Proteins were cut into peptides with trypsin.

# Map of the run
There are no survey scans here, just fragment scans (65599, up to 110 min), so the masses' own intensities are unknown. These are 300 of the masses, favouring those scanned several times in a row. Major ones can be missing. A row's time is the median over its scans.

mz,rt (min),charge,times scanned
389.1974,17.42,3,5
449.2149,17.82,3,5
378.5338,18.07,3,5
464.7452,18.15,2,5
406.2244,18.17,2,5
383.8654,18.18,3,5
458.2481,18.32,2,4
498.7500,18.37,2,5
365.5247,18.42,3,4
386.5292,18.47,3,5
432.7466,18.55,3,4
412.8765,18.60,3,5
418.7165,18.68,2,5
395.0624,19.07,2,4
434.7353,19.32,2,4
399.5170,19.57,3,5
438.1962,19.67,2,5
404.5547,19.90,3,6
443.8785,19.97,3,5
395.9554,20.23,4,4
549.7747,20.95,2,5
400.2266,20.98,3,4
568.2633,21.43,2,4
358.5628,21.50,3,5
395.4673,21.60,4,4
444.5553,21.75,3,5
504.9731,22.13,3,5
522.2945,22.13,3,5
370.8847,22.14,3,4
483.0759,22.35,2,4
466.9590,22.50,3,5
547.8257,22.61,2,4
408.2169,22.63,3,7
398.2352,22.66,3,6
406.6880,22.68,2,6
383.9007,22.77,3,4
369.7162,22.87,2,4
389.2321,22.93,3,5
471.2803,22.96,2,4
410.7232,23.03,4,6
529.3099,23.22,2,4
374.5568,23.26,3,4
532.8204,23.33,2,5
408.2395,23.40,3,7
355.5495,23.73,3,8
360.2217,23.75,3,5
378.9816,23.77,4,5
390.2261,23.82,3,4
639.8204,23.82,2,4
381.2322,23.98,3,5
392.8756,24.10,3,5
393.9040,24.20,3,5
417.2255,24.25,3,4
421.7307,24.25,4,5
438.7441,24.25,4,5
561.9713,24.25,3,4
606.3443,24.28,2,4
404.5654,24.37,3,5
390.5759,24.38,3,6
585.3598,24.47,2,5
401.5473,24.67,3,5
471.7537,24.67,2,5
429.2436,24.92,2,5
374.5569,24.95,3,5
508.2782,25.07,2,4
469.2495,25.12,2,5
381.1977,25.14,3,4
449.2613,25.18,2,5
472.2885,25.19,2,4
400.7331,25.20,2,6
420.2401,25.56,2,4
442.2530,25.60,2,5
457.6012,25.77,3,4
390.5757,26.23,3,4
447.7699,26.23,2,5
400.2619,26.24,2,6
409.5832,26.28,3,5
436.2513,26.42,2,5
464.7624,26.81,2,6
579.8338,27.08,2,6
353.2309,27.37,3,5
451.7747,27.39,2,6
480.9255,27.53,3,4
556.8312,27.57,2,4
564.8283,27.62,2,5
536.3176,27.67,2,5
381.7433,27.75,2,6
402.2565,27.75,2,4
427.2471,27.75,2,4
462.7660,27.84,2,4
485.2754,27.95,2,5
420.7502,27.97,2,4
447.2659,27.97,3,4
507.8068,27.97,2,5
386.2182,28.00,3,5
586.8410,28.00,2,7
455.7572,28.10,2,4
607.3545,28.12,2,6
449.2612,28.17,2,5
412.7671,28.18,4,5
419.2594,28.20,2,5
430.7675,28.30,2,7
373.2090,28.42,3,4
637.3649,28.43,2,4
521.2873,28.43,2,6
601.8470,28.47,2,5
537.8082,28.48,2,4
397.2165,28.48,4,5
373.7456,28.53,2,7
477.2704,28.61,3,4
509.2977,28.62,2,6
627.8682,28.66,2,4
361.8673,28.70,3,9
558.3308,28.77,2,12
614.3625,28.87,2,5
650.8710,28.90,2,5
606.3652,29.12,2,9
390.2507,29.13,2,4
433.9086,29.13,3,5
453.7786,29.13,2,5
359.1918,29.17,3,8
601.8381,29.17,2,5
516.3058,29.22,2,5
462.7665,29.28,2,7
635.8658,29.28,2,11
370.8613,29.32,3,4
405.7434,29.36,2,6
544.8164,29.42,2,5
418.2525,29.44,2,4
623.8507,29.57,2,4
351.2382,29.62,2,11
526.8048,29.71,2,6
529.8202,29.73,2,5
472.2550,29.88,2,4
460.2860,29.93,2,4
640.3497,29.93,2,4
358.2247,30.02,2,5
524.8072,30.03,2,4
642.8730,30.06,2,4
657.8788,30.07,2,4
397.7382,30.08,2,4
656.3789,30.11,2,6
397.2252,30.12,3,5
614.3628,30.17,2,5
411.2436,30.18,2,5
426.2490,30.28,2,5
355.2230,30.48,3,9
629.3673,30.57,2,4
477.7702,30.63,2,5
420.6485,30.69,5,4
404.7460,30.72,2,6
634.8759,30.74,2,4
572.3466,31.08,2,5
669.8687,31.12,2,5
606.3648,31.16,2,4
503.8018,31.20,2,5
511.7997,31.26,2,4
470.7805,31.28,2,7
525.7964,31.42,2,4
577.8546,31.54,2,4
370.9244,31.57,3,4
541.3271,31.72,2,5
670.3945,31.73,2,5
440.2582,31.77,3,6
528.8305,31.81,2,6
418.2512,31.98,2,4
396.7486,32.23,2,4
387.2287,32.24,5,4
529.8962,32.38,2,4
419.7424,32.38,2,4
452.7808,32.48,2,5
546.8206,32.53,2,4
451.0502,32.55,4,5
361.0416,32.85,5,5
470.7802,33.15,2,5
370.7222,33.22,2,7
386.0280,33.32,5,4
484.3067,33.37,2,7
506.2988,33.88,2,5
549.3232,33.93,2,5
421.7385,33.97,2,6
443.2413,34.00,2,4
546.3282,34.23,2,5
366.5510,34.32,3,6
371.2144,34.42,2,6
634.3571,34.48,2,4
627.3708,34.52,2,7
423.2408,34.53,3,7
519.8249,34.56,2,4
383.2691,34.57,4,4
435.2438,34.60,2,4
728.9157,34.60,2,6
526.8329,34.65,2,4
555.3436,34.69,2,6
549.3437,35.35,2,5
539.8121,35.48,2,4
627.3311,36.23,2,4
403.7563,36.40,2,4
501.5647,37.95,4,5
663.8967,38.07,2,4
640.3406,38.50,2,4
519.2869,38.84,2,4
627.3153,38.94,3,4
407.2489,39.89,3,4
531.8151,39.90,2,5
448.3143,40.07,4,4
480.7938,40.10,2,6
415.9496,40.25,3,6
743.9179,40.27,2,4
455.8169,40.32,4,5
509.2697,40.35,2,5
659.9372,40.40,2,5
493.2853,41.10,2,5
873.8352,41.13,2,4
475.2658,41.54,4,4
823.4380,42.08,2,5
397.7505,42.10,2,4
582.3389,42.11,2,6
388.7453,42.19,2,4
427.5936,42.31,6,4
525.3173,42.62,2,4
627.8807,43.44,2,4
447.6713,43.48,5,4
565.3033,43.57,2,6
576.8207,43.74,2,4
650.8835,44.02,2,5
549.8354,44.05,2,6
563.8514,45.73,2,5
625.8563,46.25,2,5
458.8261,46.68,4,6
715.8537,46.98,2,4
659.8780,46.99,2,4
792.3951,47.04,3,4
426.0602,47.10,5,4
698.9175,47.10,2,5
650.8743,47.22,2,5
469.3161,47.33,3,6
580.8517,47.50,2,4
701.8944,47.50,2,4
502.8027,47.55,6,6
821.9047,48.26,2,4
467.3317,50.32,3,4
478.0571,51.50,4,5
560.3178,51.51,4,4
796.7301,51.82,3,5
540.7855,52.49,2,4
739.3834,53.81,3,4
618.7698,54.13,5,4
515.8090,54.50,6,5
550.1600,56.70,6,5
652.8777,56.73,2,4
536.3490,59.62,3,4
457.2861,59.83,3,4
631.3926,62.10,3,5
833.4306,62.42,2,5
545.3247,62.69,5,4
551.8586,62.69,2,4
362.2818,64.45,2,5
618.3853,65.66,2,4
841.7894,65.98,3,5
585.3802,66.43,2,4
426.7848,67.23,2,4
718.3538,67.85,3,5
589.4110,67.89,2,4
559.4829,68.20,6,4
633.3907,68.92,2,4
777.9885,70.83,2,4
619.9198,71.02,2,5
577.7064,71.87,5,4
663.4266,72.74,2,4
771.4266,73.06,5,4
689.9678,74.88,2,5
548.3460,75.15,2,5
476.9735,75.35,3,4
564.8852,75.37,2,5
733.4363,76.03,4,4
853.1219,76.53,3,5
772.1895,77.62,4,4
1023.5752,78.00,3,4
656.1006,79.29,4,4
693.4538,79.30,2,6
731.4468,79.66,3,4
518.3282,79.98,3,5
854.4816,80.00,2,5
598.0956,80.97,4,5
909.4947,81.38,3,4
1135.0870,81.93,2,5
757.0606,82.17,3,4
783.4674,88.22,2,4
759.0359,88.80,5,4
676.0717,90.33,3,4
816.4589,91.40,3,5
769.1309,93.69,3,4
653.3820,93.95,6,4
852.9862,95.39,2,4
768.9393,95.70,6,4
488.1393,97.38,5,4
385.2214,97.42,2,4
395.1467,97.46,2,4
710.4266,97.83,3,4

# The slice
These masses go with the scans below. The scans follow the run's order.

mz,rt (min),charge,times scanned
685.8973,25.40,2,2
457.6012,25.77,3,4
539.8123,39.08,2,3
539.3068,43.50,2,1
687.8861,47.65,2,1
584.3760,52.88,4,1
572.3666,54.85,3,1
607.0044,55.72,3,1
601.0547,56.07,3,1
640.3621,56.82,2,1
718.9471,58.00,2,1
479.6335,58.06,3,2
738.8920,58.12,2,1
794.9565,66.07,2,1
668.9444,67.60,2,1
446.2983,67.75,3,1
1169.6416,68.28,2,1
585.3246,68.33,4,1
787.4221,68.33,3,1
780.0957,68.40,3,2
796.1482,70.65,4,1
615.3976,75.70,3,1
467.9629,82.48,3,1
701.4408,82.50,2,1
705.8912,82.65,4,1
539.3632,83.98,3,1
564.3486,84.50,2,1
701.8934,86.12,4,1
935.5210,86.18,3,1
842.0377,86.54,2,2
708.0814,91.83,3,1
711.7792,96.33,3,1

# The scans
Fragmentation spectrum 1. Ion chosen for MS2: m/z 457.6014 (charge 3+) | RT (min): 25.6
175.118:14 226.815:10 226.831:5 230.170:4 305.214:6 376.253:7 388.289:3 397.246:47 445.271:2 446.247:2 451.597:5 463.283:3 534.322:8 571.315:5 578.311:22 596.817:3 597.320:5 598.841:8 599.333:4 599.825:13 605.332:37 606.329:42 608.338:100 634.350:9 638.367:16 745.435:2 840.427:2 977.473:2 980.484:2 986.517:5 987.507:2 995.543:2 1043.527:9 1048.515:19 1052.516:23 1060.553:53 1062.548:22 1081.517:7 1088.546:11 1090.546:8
Top candidate: [+304.2071]-ASDGK[+304.2071]ER
Probability: 98%
Not ruled out: none in contention
Peak annotations: 175.118 y1, 305.214 cleaved tag, 376.253 b1, 397.246 y4²⁺, 445.271 b2-H2O, 446.247 y5-NH3²⁺, 451.597 p-H2O³⁺, 463.283 b2, 534.322 b5²⁺, 578.311 b3, 598.841 b6²⁺, 995.543 y6

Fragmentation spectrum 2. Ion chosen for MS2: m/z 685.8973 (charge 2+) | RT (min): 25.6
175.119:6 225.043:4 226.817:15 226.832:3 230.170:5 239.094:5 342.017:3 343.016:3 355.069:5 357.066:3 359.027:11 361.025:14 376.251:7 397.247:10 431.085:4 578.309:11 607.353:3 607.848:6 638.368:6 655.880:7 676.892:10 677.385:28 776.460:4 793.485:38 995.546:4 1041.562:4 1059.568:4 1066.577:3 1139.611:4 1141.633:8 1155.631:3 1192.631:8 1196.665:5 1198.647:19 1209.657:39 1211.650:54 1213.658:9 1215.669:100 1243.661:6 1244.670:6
Top candidate: [+304.2071]-ASDGK[+304.2071]ER
Probability: 35%
Not ruled out: none in contention
Peak annotations: 175.119 y1, 376.251 b1, 397.247 y4²⁺, 578.309 b3, 676.892 p-H2O²⁺, 677.385 p-NH3²⁺, 776.460 y4-NH3, 793.485 y4, 995.546 y6, 1196.665 b6

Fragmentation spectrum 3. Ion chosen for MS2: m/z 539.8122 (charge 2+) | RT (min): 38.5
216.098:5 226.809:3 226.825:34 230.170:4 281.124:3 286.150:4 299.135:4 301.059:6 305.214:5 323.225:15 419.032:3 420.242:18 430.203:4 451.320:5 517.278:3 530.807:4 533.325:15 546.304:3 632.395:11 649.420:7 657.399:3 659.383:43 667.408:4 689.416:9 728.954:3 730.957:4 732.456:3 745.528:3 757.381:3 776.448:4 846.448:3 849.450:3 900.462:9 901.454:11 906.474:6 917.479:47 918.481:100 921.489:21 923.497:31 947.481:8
Top candidate: [+304.2071]-N[+0.9840]LVGSQR
Probability: 99%
Not ruled out: none in contention
Peak annotations: 286.150 y2-NH3, 305.214 cleaved tag, 420.242 b1, 430.203 y4-NH3, 530.807 p-H2O²⁺, 533.325 b2, 546.304 y5, 632.395 b3, 659.383 y6, 689.416 b4, 776.448 b5

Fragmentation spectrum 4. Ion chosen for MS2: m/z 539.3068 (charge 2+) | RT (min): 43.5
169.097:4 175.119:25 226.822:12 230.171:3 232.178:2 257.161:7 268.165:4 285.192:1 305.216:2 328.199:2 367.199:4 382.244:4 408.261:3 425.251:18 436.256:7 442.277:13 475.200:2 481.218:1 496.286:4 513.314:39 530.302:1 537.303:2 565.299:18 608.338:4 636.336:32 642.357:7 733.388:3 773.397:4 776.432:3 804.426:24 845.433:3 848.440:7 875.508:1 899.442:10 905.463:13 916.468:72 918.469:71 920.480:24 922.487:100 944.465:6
Top candidate: [+304.2071]-MEAPAVR
Probability: 99%
Not ruled out: none in contention
Peak annotations: 175.119 y1, 257.161 y5²⁺, 268.165 internal PAV, 305.216 cleaved tag, 328.199 y3-NH3, 408.261 a1, 425.251 y4-NH3, 436.256 b1, 442.277 y4, 496.286 y5-NH3, 513.314 y5, 530.302 p-H2O²⁺, 537.303 a2, 565.299 b2, 608.338 a3, 636.336 b3, 642.357 y6, 733.388 b4, 776.432 a5, 804.426 b5

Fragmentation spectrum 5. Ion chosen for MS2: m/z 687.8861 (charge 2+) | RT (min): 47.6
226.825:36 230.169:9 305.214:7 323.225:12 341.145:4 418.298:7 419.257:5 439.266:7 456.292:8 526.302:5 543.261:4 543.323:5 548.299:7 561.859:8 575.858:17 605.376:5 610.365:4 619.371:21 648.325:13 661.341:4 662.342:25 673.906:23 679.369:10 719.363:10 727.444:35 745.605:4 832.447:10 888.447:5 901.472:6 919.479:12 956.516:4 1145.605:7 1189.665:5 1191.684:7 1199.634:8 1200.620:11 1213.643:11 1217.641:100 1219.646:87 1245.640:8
Top candidate: [+304.2071]-NNDALSPAIR
Probability: 99%
Not ruled out: none in contention
Peak annotations: 305.214 cleaved tag, 419.257 b1, 439.266 y4-NH3, 456.292 y4, 526.302 y5-NH3, 543.323 y5, 648.325 b3, 679.369 p-NH3²⁺, 719.363 b4, 727.444 y7, 832.447 b5, 901.472 b6-H2O, 919.479 b6, 956.516 y9

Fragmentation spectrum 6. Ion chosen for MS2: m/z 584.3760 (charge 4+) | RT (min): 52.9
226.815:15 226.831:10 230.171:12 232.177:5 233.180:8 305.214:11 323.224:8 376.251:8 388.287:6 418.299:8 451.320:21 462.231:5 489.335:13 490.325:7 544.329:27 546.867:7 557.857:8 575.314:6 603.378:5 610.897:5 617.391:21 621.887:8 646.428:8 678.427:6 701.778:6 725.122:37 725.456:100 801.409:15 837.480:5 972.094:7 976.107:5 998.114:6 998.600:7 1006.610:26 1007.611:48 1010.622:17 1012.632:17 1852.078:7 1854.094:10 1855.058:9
Top candidate: [+304.2071]-LK[+304.2071]ELQSSGK[+304.2071]K[+304.2071]
Probability: 90%
Not ruled out: none in contention
Peak annotations: 305.214 cleaved tag, 418.299 b1, 451.320 y1, 490.325 b3²⁺, 546.867 b4²⁺, 557.857 y5²⁺, 610.897 b5²⁺, 621.887 y6²⁺, 678.427 y7²⁺

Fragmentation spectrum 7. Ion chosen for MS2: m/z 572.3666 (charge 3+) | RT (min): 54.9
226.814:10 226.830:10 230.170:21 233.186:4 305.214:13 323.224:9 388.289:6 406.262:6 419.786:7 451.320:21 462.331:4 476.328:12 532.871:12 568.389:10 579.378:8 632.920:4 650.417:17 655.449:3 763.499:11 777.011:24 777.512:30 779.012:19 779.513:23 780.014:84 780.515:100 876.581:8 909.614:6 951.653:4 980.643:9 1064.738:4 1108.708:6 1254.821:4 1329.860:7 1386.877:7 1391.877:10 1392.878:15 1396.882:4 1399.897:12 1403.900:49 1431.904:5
Top candidate: [+304.2071]-TK[+304.2071]LSPEK[+304.2071]
Probability: 25%
Not ruled out: none in contention
Peak annotations: 305.214 cleaved tag, 406.262 b1, 419.786 b2²⁺, 451.320 y1, 476.328 b3²⁺, 951.653 b3
Likely interfering peptide: [+304.2071]-TK[+304.2071]LLAQK[+304.2071]/3 at m/z 572.05, with 579.378 y2, 650.417 y3, 763.499 y4, 876.581 y5, 1064.738 b4

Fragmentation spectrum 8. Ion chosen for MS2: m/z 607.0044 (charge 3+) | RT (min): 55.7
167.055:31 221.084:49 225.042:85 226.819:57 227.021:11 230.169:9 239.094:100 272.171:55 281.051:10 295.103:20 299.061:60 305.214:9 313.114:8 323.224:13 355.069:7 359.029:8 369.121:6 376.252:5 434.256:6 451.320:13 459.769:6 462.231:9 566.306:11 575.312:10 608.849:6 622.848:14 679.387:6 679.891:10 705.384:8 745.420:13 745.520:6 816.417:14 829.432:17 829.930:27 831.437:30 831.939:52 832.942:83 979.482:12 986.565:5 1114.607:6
Top candidate: [+304.2071]-ERDQLQGILASER
Probability: 90%
Not ruled out: none in contention
Peak annotations: 305.214 cleaved tag, 434.256 b1, 462.231 y4, 566.306 b7²⁺, 575.312 y5, 622.848 b8²⁺, 679.387 b9²⁺, 679.891 b9²⁺ 13C, 705.384 b3, 745.420 y7, 816.417 b4-NH3, 986.565 y9, 1114.607 y10

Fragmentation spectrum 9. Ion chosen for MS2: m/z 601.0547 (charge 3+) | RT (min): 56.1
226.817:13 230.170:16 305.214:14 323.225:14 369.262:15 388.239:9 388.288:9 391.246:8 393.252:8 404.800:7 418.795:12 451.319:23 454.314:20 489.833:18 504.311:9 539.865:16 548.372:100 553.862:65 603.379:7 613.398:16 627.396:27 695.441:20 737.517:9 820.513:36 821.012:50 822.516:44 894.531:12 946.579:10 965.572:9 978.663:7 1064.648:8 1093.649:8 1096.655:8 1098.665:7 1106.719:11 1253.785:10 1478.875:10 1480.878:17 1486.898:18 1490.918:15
Top candidate: [+304.2071]-K[+304.2071]VAAQFPK[+304.2071]
Probability: 99%
Not ruled out: none in contention
Peak annotations: 305.214 cleaved tag, 369.262 b1²⁺, 418.795 b2²⁺, 451.319 y1, 454.314 b3²⁺, 489.833 b4²⁺, 548.372 y2, 553.862 b5²⁺, 627.396 b6²⁺, 695.441 y3, 737.517 b1, 894.531 y5, 965.572 y6, 978.663 b4, 1064.648 y7, 1106.719 b5, 1253.785 b6

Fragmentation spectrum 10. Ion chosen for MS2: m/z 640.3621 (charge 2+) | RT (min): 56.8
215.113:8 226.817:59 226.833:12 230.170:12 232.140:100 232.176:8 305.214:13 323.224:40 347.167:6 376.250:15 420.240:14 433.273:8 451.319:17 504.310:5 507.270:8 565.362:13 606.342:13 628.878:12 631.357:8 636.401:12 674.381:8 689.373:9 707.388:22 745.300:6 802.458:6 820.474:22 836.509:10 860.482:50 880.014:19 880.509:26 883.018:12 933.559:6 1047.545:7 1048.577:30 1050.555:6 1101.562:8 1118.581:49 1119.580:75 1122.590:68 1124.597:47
Top candidate: [+304.2071]-DSVTLLDGR
Probability: 99%
Not ruled out: none in contention
Peak annotations: 215.113 y2-NH3, 232.140 y2, 305.214 cleaved tag, 347.167 y3, 420.240 b1, 507.270 b2, 606.342 b3, 631.357 p-H2O²⁺, 674.381 y6, 689.373 b4-H2O, 707.388 b4, 802.458 b5-H2O, 820.474 b5, 860.482 y8, 933.559 b6, 1048.577 b7

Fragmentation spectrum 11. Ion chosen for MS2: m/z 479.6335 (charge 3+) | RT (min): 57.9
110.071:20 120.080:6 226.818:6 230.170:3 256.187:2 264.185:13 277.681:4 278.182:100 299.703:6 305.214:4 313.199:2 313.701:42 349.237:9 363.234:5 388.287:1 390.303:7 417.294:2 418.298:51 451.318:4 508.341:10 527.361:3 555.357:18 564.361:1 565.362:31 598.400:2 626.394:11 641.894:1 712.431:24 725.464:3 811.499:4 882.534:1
Top candidate: [+304.2071]-IHAVFGGK[+304.2071]
Probability: 99%
Not ruled out: none in contention
Peak annotations: 110.071 imm(H), 120.080 imm(F), 278.182 b2²⁺, 305.214 cleaved tag, 313.701 b3²⁺, 363.234 b4²⁺, 390.303 a1, 418.298 b1, 451.318 y1, 508.341 y2, 527.361 a2, 555.357 b2, 565.362 y3, 598.400 a3, 626.394 b3, 712.431 y4, 725.464 b4, 811.499 y5, 882.534 y6

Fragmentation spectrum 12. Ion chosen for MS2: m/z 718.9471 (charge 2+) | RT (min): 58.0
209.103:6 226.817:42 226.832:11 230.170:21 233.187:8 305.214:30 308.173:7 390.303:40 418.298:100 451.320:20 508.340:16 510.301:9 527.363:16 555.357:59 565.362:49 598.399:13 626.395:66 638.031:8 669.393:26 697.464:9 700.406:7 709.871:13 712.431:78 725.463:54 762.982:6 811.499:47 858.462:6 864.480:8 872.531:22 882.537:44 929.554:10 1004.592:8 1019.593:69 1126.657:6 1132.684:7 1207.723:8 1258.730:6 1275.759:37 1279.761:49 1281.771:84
The same neutral mass as scan 11, at another charge and at about the same time. The peaks in common include scan 11's b3, b4, y1, y2, y3, y4, y5 and y6.
Top candidate: [+304.2071]-IHAVFGGK[+304.2071]
Probability: 99%
Not ruled out: none in contention
Peak annotations: 209.103 internal HA, 305.214 cleaved tag, 308.173 internal HAV, 390.303 a1, 418.298 b1, 451.320 y1, 508.340 y2, 510.301 y7²⁺, 527.363 a2, 555.357 b2, 565.362 y3, 598.399 a3, 626.395 b3, 697.464 a4, 712.431 y4, 725.463 b4, 811.499 y5, 872.531 b5, 882.537 y6, 929.554 b6, 1019.593 y7

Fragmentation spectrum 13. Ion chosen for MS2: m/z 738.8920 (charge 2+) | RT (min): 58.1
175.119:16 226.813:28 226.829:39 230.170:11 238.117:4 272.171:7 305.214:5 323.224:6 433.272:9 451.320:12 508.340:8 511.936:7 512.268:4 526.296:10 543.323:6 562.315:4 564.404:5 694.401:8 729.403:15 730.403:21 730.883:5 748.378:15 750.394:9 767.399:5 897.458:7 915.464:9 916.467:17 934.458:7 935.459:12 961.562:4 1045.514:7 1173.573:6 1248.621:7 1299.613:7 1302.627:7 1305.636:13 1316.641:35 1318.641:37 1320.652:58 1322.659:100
Top candidate: [+304.2071]-QEGEWPTGLR
Probability: 85%
Not ruled out: none in contention
Peak annotations: 175.119 y1, 305.214 cleaved tag, 433.272 b1, 526.296 y5-NH3, 543.323 y5, 562.315 b2, 729.403 y6, 748.378 b4, 897.458 y8-H2O, 915.464 y8, 934.458 b5

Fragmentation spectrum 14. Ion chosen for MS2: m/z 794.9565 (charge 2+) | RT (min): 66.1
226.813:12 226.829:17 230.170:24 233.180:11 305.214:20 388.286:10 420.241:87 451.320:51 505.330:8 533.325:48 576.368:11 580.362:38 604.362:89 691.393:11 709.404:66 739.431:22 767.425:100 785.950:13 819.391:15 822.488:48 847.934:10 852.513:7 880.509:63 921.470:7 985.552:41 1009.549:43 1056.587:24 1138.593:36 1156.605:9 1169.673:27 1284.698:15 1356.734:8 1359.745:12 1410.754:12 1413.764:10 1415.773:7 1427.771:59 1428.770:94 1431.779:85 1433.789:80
Top candidate: [+304.2071]-DLAYIEEK[+304.2071]
Probability: 99%
Not ruled out: none in contention
Peak annotations: 305.214 cleaved tag, 420.241 b1, 451.320 y1, 505.330 a2, 533.325 b2, 576.368 a3, 580.362 y2, 604.362 b3, 691.393 y3-H2O, 709.404 y3, 739.431 a4, 767.425 b4, 785.950 p-H2O²⁺, 822.488 y4, 852.513 a5, 880.509 b5, 985.552 y5, 1009.549 b6, 1056.587 y6, 1138.593 b7, 1169.673 y7

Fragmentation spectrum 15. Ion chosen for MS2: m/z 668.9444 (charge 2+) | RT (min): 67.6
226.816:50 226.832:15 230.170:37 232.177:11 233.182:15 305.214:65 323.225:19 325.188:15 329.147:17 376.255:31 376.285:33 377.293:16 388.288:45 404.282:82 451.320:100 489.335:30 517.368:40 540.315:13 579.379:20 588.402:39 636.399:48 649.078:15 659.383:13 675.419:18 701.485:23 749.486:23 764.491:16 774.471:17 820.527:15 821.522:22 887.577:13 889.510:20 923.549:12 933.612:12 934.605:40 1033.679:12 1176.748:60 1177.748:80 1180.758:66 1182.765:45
Top candidate: [+304.2071]-VLALGGAK[+304.2071]
Probability: 99%
Not ruled out: none in contention
Peak annotations: 305.214 cleaved tag, 376.285 a1, 404.282 b1, 451.320 y1, 517.368 b2, 579.379 y3, 588.402 b3, 636.399 y4, 701.485 b4, 749.486 y5, 820.527 y6, 933.612 y7

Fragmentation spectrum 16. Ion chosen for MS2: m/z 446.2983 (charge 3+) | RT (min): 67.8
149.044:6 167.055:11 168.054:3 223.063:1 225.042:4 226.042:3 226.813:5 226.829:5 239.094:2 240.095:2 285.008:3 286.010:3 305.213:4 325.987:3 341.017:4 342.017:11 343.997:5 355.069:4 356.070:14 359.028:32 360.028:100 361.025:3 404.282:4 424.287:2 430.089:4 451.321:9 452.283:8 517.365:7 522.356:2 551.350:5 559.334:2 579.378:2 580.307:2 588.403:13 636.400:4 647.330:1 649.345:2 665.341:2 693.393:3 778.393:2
The same neutral mass as scan 15, at another charge and at about the same time. Recurring here: scan 15's b1, b2, b3, y1, y3 and y4.
Top candidate: [+304.2071]-VLALGGAK[+304.2071]
Probability: 90%
Not ruled out: none in contention
Peak annotations: 305.213 cleaved tag, 404.282 b1, 451.321 y1, 517.365 b2, 522.356 y2, 579.378 y3, 588.403 b3, 636.400 y4

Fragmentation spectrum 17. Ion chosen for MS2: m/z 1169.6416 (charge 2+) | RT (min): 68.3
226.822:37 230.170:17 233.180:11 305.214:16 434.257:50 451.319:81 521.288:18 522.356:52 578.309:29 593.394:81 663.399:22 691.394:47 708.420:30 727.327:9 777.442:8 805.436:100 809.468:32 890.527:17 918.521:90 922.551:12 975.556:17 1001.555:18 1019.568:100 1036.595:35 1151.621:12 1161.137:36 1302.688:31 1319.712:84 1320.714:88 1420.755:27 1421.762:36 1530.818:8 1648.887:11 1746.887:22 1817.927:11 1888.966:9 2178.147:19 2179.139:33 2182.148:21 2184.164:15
Top candidate: [+304.2071]-ESGLNITPADNLTDAAK[+304.2071]
Probability: 99%
Not ruled out: none in contention
Peak annotations: 305.214 cleaved tag, 434.257 b1, 451.319 y1, 521.288 b2, 522.356 y2, 578.309 b3, 593.394 y3, 663.399 a4, 691.394 b4, 708.420 y4, 777.442 a5, 805.436 b5, 809.468 y5, 890.527 a6, 918.521 b6, 922.551 y6, 1001.555 b7-H2O, 1019.568 b7, 1036.595 y7, 1151.621 y8, 1161.137 p-NH3²⁺, 1302.688 b10, 1319.712 y10, 1320.714 y10 13C, 1420.755 y11, 1421.762 y11 13C

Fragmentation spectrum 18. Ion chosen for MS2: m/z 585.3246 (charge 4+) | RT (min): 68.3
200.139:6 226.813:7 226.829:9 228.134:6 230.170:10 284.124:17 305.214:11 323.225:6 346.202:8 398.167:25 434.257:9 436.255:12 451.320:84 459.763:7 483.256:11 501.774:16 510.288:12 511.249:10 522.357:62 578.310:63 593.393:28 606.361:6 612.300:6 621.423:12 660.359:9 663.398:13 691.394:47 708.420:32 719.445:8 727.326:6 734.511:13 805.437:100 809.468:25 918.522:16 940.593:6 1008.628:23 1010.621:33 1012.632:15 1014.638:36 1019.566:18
Same neutral mass as scan 17, at another charge and at about the same time. Shared peaks include that scan's b5, b6, b7, y1, y2, y3, y4 and y5.
Top candidate: [+304.2071]-ESGLNITPADNLTDAAK[+304.2071]
Probability: 99%
Not ruled out: none in contention
Peak annotations: 200.139 internal LN-CO, 228.134 internal LN, 284.124 internal PAD, 305.214 cleaved tag, 346.202 y4-NH3²⁺, 398.167 internal PADN, 434.257 b1, 451.320 y1, 510.288 y7-NH3²⁺, 511.249 internal PADNL, 522.357 y2, 578.310 b3, 593.393 y3, 612.300 internal PADNLT, 660.359 y10²⁺, 663.398 a4, 691.394 b4, 708.420 y4, 805.437 b5, 809.468 y5, 918.522 b6, 1019.566 b7

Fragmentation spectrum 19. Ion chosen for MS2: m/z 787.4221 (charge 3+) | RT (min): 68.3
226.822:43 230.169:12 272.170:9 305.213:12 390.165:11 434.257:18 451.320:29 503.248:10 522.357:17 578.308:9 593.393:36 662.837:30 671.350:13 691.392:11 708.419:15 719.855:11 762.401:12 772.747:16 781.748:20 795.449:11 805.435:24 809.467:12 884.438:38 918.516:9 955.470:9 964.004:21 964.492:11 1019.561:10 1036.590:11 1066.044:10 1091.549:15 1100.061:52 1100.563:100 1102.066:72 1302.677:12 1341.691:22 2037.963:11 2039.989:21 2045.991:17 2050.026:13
Compared with scan 18, the neutral mass is about 21.98 Da heavier. The peaks in common include scan 18's b5, b6, b7, y1, y2, y3, y4 and y5. Shifted by that mass, divided by the ion's charge: that scan's y10²⁺ to 671.350.
Top candidate: [+304.2071]-ESGLNITPADNLTDAAK[+304.2071] plus a sodium ion in place of a proton (+21.982 Da), site not determined
Probability: 90%
Not ruled out: none in contention
Peak annotations: 305.213 cleaved tag, 434.257 b1, 451.320 y1, 522.357 y2, 578.308 b3, 593.393 y3, 662.837 y10-NH3²⁺, 671.350 y10²⁺, 691.392 b4, 708.419 y4, 781.748 p-NH3³⁺, 805.435 b5, 809.467 y5, 918.516 b6, 964.004 y16²⁺, 1019.561 b7, 1036.590 y7, 1341.691 y10

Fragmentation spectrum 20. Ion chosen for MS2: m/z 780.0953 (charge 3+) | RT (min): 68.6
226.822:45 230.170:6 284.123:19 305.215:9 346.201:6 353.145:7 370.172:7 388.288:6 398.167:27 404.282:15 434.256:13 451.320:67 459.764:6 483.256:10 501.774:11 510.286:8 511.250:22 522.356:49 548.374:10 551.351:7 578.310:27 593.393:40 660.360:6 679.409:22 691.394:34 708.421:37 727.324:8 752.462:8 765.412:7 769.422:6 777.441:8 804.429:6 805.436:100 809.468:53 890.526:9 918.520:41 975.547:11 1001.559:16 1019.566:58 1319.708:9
Same neutral mass as scan 17, at another charge and at about the same time. Recurring here: that scan's b6, b7, y1, y2, y3, y4, y5 and y10.
Top candidate: [+304.2071]-ESGLNITPADNLTDAAK[+304.2071]
Probability: 99%
Not ruled out: none in contention
Peak annotations: 284.123 internal PAD, 305.215 cleaved tag, 346.201 y4-NH3²⁺, 398.167 internal PADN, 434.256 b1, 451.320 y1, 510.286 y7-NH3²⁺, 511.250 internal PADNL, 522.356 y2, 578.310 b3, 593.393 y3, 660.360 y10²⁺, 691.394 b4, 708.421 y4, 777.441 a5, 805.436 b5, 809.468 y5, 890.526 a6, 918.520 b6, 1001.559 b7-H2O, 1019.566 b7, 1319.708 y10

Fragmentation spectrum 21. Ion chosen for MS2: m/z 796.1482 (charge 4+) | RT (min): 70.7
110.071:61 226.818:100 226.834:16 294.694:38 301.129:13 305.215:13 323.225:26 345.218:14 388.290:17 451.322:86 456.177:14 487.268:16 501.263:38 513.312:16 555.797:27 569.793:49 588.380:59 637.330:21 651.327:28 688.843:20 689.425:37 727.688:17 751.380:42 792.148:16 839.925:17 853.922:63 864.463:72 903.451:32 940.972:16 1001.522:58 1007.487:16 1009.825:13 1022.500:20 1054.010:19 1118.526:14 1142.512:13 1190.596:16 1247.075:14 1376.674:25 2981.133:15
Top candidate: [+304.2071]-TSEELHHYYEIVWDEEQTHK[+304.2071]
Probability: 99%
Not ruled out: none in contention
Peak annotations: 110.071 imm(H), 294.694 y2²⁺, 301.129 internal HY, 305.215 cleaved tag, 345.218 y3²⁺, 451.322 y1, 456.177 internal YYE, 501.263 b6²⁺, 569.793 b7²⁺, 588.380 y2, 651.327 b8²⁺, 688.843 y8²⁺, 689.425 y3, 727.688 y14³⁺, 751.380 b4, 853.922 b11²⁺, 864.463 b5, 903.451 b12²⁺, 940.972 y12²⁺, 1001.522 b6, 1022.500 y13²⁺, 1054.010 b14²⁺, 1118.526 b15²⁺, 1190.596 y7, 1247.075 b17²⁺, 1376.674 y8

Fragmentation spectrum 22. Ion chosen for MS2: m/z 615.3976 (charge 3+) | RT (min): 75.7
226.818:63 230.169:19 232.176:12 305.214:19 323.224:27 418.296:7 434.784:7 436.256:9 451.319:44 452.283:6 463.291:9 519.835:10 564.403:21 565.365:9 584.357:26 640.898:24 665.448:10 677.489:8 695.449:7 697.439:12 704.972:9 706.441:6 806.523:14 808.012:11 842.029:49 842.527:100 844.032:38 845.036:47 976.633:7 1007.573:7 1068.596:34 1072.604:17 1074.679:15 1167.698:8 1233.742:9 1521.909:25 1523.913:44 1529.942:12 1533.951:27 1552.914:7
Top candidate: [+304.2071]-MK[+304.2071]GLELLK[+304.2071]
Probability: 99%
Not ruled out: none in contention
Peak annotations: 305.214 cleaved tag, 434.784 b2²⁺, 436.256 b1, 451.319 y1, 463.291 b3²⁺, 519.835 b4²⁺, 564.403 y2, 584.357 b5²⁺, 640.898 b6²⁺, 677.489 y3, 697.439 b7²⁺, 704.972 y7²⁺, 806.523 y4, 976.633 y6, 1167.698 b5

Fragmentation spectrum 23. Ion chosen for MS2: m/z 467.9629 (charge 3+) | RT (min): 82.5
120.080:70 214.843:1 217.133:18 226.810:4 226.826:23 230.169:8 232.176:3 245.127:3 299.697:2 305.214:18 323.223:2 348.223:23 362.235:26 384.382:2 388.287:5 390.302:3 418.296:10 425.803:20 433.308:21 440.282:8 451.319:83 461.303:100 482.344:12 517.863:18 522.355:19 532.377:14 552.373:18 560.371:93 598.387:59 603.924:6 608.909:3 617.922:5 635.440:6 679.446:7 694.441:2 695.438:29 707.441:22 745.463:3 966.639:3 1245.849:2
Top candidate: [+304.2071]-GVVFPFK[+304.2071]
Probability: 95%
Not ruled out: none in contention
Peak annotations: 120.080 imm(F), 217.133 internal FP-CO, 245.127 internal FP, 299.697 y2²⁺, 305.214 cleaved tag, 348.223 y3²⁺, 362.235 b1, 433.308 a2, 451.319 y1, 461.303 b2, 532.377 a3, 560.371 b3, 598.387 y2, 679.446 a4, 695.438 y3, 707.441 b4

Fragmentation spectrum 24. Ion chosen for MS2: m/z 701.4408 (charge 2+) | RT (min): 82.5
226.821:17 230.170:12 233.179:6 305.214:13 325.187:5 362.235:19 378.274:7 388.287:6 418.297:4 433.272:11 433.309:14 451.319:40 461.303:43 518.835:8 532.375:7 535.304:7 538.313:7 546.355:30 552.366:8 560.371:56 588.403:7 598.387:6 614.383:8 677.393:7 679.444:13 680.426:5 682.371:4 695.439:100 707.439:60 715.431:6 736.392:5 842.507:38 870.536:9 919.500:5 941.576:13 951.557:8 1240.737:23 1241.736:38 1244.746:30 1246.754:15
The same neutral mass as scan 23, in a different charge state and at about the same time. Recurring here: that scan's b1, b2, b3, b4, y1, y2 and y3.
Top candidate: [+304.2071]-GVVFPFK[+304.2071]
Probability: 99%
Not ruled out: none in contention
Peak annotations: 305.214 cleaved tag, 362.235 b1, 433.309 a2, 451.319 y1, 461.303 b2, 532.375 a3, 560.371 b3, 598.387 y2, 679.444 a4, 695.439 y3, 707.439 b4, 842.507 y4, 941.576 y5, 951.557 b6

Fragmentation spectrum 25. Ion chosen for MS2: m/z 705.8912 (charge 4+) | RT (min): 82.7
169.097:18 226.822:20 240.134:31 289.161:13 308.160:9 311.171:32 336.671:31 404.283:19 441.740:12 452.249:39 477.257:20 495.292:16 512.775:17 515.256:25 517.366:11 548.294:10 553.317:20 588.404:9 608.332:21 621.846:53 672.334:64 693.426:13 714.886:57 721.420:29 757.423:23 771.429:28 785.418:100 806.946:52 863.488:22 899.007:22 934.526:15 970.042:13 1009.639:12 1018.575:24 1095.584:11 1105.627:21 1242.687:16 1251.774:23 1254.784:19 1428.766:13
Top candidate: [+304.2071]-M[+15.9949]YGLPAAAIAIWHSAK[+304.2071]PENR
Probability: 99%
Not ruled out: none in contention
Peak annotations: 169.097 internal PA, 240.134 internal PAA, 289.161 y2, 311.171 internal PAAA, 452.249 b1, 495.292 internal PAAAIA, 515.256 y4, 553.317 y7²⁺, 608.332 b3-CH4SO, 621.846 y8²⁺, 672.334 b3, 714.886 y9²⁺, 721.420 b4-CH4SO, 757.423 a4, 771.429 y10²⁺, 785.418 b4, 806.946 y11²⁺, 863.488 y12²⁺, 899.007 y13²⁺, 934.526 y14²⁺, 970.042 y15²⁺, 1018.575 y16²⁺, 1095.584 b8, 1105.627 y7, 1242.687 y8, 1428.766 y9

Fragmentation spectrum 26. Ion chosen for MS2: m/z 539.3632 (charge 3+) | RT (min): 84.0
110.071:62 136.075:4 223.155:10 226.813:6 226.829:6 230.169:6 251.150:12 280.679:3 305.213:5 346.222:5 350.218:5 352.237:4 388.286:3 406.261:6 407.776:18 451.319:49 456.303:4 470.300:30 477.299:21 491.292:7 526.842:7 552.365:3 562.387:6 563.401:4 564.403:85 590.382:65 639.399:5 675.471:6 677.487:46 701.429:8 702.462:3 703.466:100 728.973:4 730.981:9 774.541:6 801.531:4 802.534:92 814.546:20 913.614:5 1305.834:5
Top candidate: [+304.2071]-TALLVHLLK[+304.2071]
Probability: 99%
Not ruled out: none in contention
Peak annotations: 110.071 imm(H), 223.155 internal HL-CO, 251.150 internal HL, 305.213 cleaved tag, 350.218 internal LVH, 406.261 b1, 407.776 y4²⁺, 451.319 y1, 470.300 b6²⁺, 477.299 b2, 526.842 b7²⁺, 562.387 a3, 564.403 y2, 590.382 b3, 675.471 a4, 677.487 y3, 703.466 b4, 774.541 a5, 802.534 b5, 814.546 y4, 913.614 y5

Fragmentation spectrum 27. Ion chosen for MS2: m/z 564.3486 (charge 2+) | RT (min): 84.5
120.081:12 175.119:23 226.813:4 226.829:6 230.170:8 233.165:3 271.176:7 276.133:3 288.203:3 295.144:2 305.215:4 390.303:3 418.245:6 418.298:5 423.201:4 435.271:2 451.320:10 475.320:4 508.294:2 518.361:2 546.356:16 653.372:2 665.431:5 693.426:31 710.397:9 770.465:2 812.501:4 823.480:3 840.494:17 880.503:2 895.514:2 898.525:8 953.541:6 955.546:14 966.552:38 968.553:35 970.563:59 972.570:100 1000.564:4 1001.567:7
Top candidate: [+304.2071]-LGAFFIR
Probability: 99%
Not ruled out: none in contention
Peak annotations: 120.081 imm(F), 175.119 y1, 271.176 y2-NH3, 276.133 internal GAF, 288.203 y2, 305.215 cleaved tag, 390.303 a1, 418.245 y3-NH3, 418.298 b1, 423.201 internal GAFF, 435.271 y3, 475.320 b2, 518.361 a3, 546.356 b3, 653.372 y5, 665.431 a4, 693.426 b4, 710.397 y6, 812.501 a5, 840.494 b5

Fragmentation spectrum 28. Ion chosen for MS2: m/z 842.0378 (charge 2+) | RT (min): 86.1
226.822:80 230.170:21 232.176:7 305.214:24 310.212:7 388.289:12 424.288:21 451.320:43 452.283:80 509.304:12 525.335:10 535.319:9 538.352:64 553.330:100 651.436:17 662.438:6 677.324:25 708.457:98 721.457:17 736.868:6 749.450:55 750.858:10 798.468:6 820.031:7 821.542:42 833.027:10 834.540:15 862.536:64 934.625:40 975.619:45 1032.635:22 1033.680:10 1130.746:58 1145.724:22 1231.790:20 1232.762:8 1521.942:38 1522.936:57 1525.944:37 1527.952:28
Top candidate: [+304.2071]-FTPVLIGISK[+304.2071]
Probability: 99%
Not ruled out: none in contention
Peak annotations: 305.214 cleaved tag, 310.212 internal PVL, 424.288 a1, 451.320 y1, 452.283 b1, 525.335 a2, 535.319 b2-H2O, 538.352 y2, 553.330 b2, 651.436 y3, 708.457 y4, 721.457 a4, 749.450 b4, 821.542 y5, 833.027 p-H2O²⁺, 834.540 a5, 862.536 b5, 934.625 y6, 975.619 b6, 1032.635 b7, 1130.746 y8, 1145.724 b8, 1231.790 y9, 1232.762 b9

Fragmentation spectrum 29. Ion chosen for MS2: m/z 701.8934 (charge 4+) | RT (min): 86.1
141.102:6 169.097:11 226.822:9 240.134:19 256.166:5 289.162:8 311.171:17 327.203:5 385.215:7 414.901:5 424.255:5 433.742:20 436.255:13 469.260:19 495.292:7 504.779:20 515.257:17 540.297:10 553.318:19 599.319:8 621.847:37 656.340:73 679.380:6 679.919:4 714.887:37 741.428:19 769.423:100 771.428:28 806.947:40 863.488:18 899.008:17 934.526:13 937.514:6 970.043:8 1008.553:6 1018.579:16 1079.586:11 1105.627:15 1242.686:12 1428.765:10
Relative to scan 25, the neutral mass is about 15.99 Da lighter. Shared peaks include that scan's y9, y9²⁺, y10²⁺, y11²⁺, y12²⁺, y13²⁺, y14²⁺ and y15²⁺. Moved by the same mass: that scan's b1 to 436.255, b3 to 656.340, b4 to 769.423, b8 to 1079.586.
Top candidate: [+304.2071]-MYGLPAAAIAIWHSAK[+304.2071]PENR
Probability: 99%
Not ruled out: none in contention
Peak annotations: 141.102 internal PA-CO, 169.097 internal PA, 240.134 internal PAA, 256.166 internal AAI, 289.162 y2, 311.171 internal PAAA, 327.203 internal AAAI, 414.901 y8³⁺, 424.255 internal PAAAI, 436.255 b1, 495.292 internal PAAAIA, 515.257 y4, 553.318 y7²⁺, 599.319 b2, 621.847 y8²⁺, 656.340 b3, 679.380 y16³⁺, 714.887 y9²⁺, 741.428 a4, 769.423 b4, 771.428 y10²⁺, 806.947 y11²⁺, 863.488 y12²⁺, 899.008 y13²⁺, 934.526 y14²⁺, 937.514 b6, 970.043 y15²⁺, 1008.553 b7, 1079.586 b8, 1105.627 y7, 1242.686 y8, 1428.765 y9

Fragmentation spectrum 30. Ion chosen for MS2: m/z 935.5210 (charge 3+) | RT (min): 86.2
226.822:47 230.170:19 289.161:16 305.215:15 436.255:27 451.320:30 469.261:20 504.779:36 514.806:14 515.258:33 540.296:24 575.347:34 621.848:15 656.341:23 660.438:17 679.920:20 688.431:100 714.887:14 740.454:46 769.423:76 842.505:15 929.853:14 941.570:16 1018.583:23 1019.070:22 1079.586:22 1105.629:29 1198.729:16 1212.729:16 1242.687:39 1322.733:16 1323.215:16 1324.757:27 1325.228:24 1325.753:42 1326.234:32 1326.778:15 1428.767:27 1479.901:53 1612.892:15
The same neutral mass as scan 29, in a different charge state and at about the same time. Recurring here: that scan's b8, y2, y4, y7, y8, y8²⁺, y9 and y9²⁺.
Top candidate: [+304.2071]-MYGLPAAAIAIWHSAK[+304.2071]PENR
Probability: 99%
Not ruled out: none in contention
Peak annotations: 289.161 y2, 305.215 cleaved tag, 436.255 b1, 515.258 y4, 621.848 y8²⁺, 656.341 b3, 714.887 y9²⁺, 769.423 b4, 929.853 p-NH3³⁺, 1079.586 b8, 1105.629 y7, 1242.687 y8, 1428.767 y9, 1612.892 y11
Likely interfering peptide: [+304.2071]-GVNLPGVSIALPALAEK[+304.2071]DK[+304.2071]/3 at m/z 935.57, with 451.320 y1, 575.347 b3, 688.431 b4, 842.505 b6, 941.570 b7, 1198.729 y5, 1212.729 b10, 1479.901 y8

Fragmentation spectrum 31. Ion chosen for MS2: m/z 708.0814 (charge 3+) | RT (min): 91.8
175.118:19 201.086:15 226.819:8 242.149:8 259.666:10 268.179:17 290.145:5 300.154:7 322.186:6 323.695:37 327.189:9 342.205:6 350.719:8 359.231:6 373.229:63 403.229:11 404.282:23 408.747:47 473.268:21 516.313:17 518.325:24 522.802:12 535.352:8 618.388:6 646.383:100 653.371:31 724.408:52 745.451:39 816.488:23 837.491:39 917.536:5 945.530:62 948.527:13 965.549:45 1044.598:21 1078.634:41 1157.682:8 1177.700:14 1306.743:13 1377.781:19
Top candidate: [+304.2071]-VNQVAEVLQLAHLLDR
Probability: 99%
Not ruled out: none in contention
Peak annotations: 175.118 y1, 201.086 internal AE, 242.149 internal LQ, 290.145 y2, 300.154 internal VAE, 322.186 internal LAH, 327.189 y5²⁺, 403.229 y3, 404.282 b1, 516.313 y4, 518.325 b2, 618.388 a3, 646.383 b3, 653.371 y5, 724.408 y6, 745.451 b4, 816.488 b5, 837.491 y7, 917.536 a6, 945.530 b6, 948.527 y8-NH3, 965.549 y8, 1044.598 b7, 1078.634 y9, 1157.682 b8, 1177.700 y10, 1306.743 y11, 1377.781 y12

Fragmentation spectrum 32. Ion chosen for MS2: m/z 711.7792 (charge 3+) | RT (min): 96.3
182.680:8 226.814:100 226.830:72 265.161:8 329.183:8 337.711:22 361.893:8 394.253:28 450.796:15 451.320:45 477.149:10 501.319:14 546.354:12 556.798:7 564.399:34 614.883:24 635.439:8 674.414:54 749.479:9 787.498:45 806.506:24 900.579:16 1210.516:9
Top candidate: [+304.2071]-LQQIITNLVGNAIK[+304.2071]
Probability: 99%
Not ruled out: none in contention
Peak annotations: 329.183 internal ITN, 451.320 y1, 501.319 y7-NH3²⁺, 546.354 b2, 564.399 y2, 635.439 y3, 674.414 b3, 749.479 y4, 787.498 b4, 806.506 y5, 900.579 b5

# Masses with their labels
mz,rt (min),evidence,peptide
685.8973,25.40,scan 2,[+304.2071]-ASDGK[+304.2071]ER (only a guess)
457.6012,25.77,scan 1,[+304.2071]-ASDGK[+304.2071]ER
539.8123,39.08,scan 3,[+304.2071]-N[+0.9840]LVGSQR
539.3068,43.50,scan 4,[+304.2071]-MEAPAVR
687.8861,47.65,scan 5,[+304.2071]-NNDALSPAIR
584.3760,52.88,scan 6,[+304.2071]-LK[+304.2071]ELQSSGK[+304.2071]K[+304.2071]
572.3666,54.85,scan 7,[+304.2071]-TK[+304.2071]LSPEK[+304.2071] (only a guess)
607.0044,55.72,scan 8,[+304.2071]-ERDQLQGILASER
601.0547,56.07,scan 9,[+304.2071]-K[+304.2071]VAAQFPK[+304.2071]
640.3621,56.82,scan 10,[+304.2071]-DSVTLLDGR
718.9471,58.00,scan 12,[+304.2071]-IHAVFGGK[+304.2071]
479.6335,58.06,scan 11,[+304.2071]-IHAVFGGK[+304.2071]
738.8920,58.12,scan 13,[+304.2071]-QEGEWPTGLR
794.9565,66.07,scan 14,[+304.2071]-DLAYIEEK[+304.2071]
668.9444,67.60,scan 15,[+304.2071]-VLALGGAK[+304.2071]
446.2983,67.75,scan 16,[+304.2071]-VLALGGAK[+304.2071]
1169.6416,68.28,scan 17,[+304.2071]-ESGLNITPADNLTDAAK[+304.2071]
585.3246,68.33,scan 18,[+304.2071]-ESGLNITPADNLTDAAK[+304.2071]
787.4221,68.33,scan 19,[+304.2071]-ESGLNITPADNLTDAAK[+304.2071] with a sodium ion in place of a proton (+21.982 Da) (unlocalised)
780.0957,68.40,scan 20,[+304.2071]-ESGLNITPADNLTDAAK[+304.2071]
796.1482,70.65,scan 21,[+304.2071]-TSEELHHYYEIVWDEEQTHK[+304.2071]
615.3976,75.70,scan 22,[+304.2071]-MK[+304.2071]GLELLK[+304.2071]
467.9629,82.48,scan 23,[+304.2071]-GVVFPFK[+304.2071]
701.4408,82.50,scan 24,[+304.2071]-GVVFPFK[+304.2071]
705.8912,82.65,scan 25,[+304.2071]-M[+15.9949]YGLPAAAIAIWHSAK[+304.2071]PENR
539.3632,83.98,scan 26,[+304.2071]-TALLVHLLK[+304.2071]
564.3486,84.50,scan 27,[+304.2071]-LGAFFIR
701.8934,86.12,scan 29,[+304.2071]-MYGLPAAAIAIWHSAK[+304.2071]PENR
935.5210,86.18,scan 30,[+304.2071]-MYGLPAAAIAIWHSAK[+304.2071]PENR
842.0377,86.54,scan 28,[+304.2071]-FTPVLIGISK[+304.2071]
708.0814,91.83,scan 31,[+304.2071]-VNQVAEVLQLAHLLDR
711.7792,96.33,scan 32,[+304.2071]-LQQIITNLVGNAIK[+304.2071]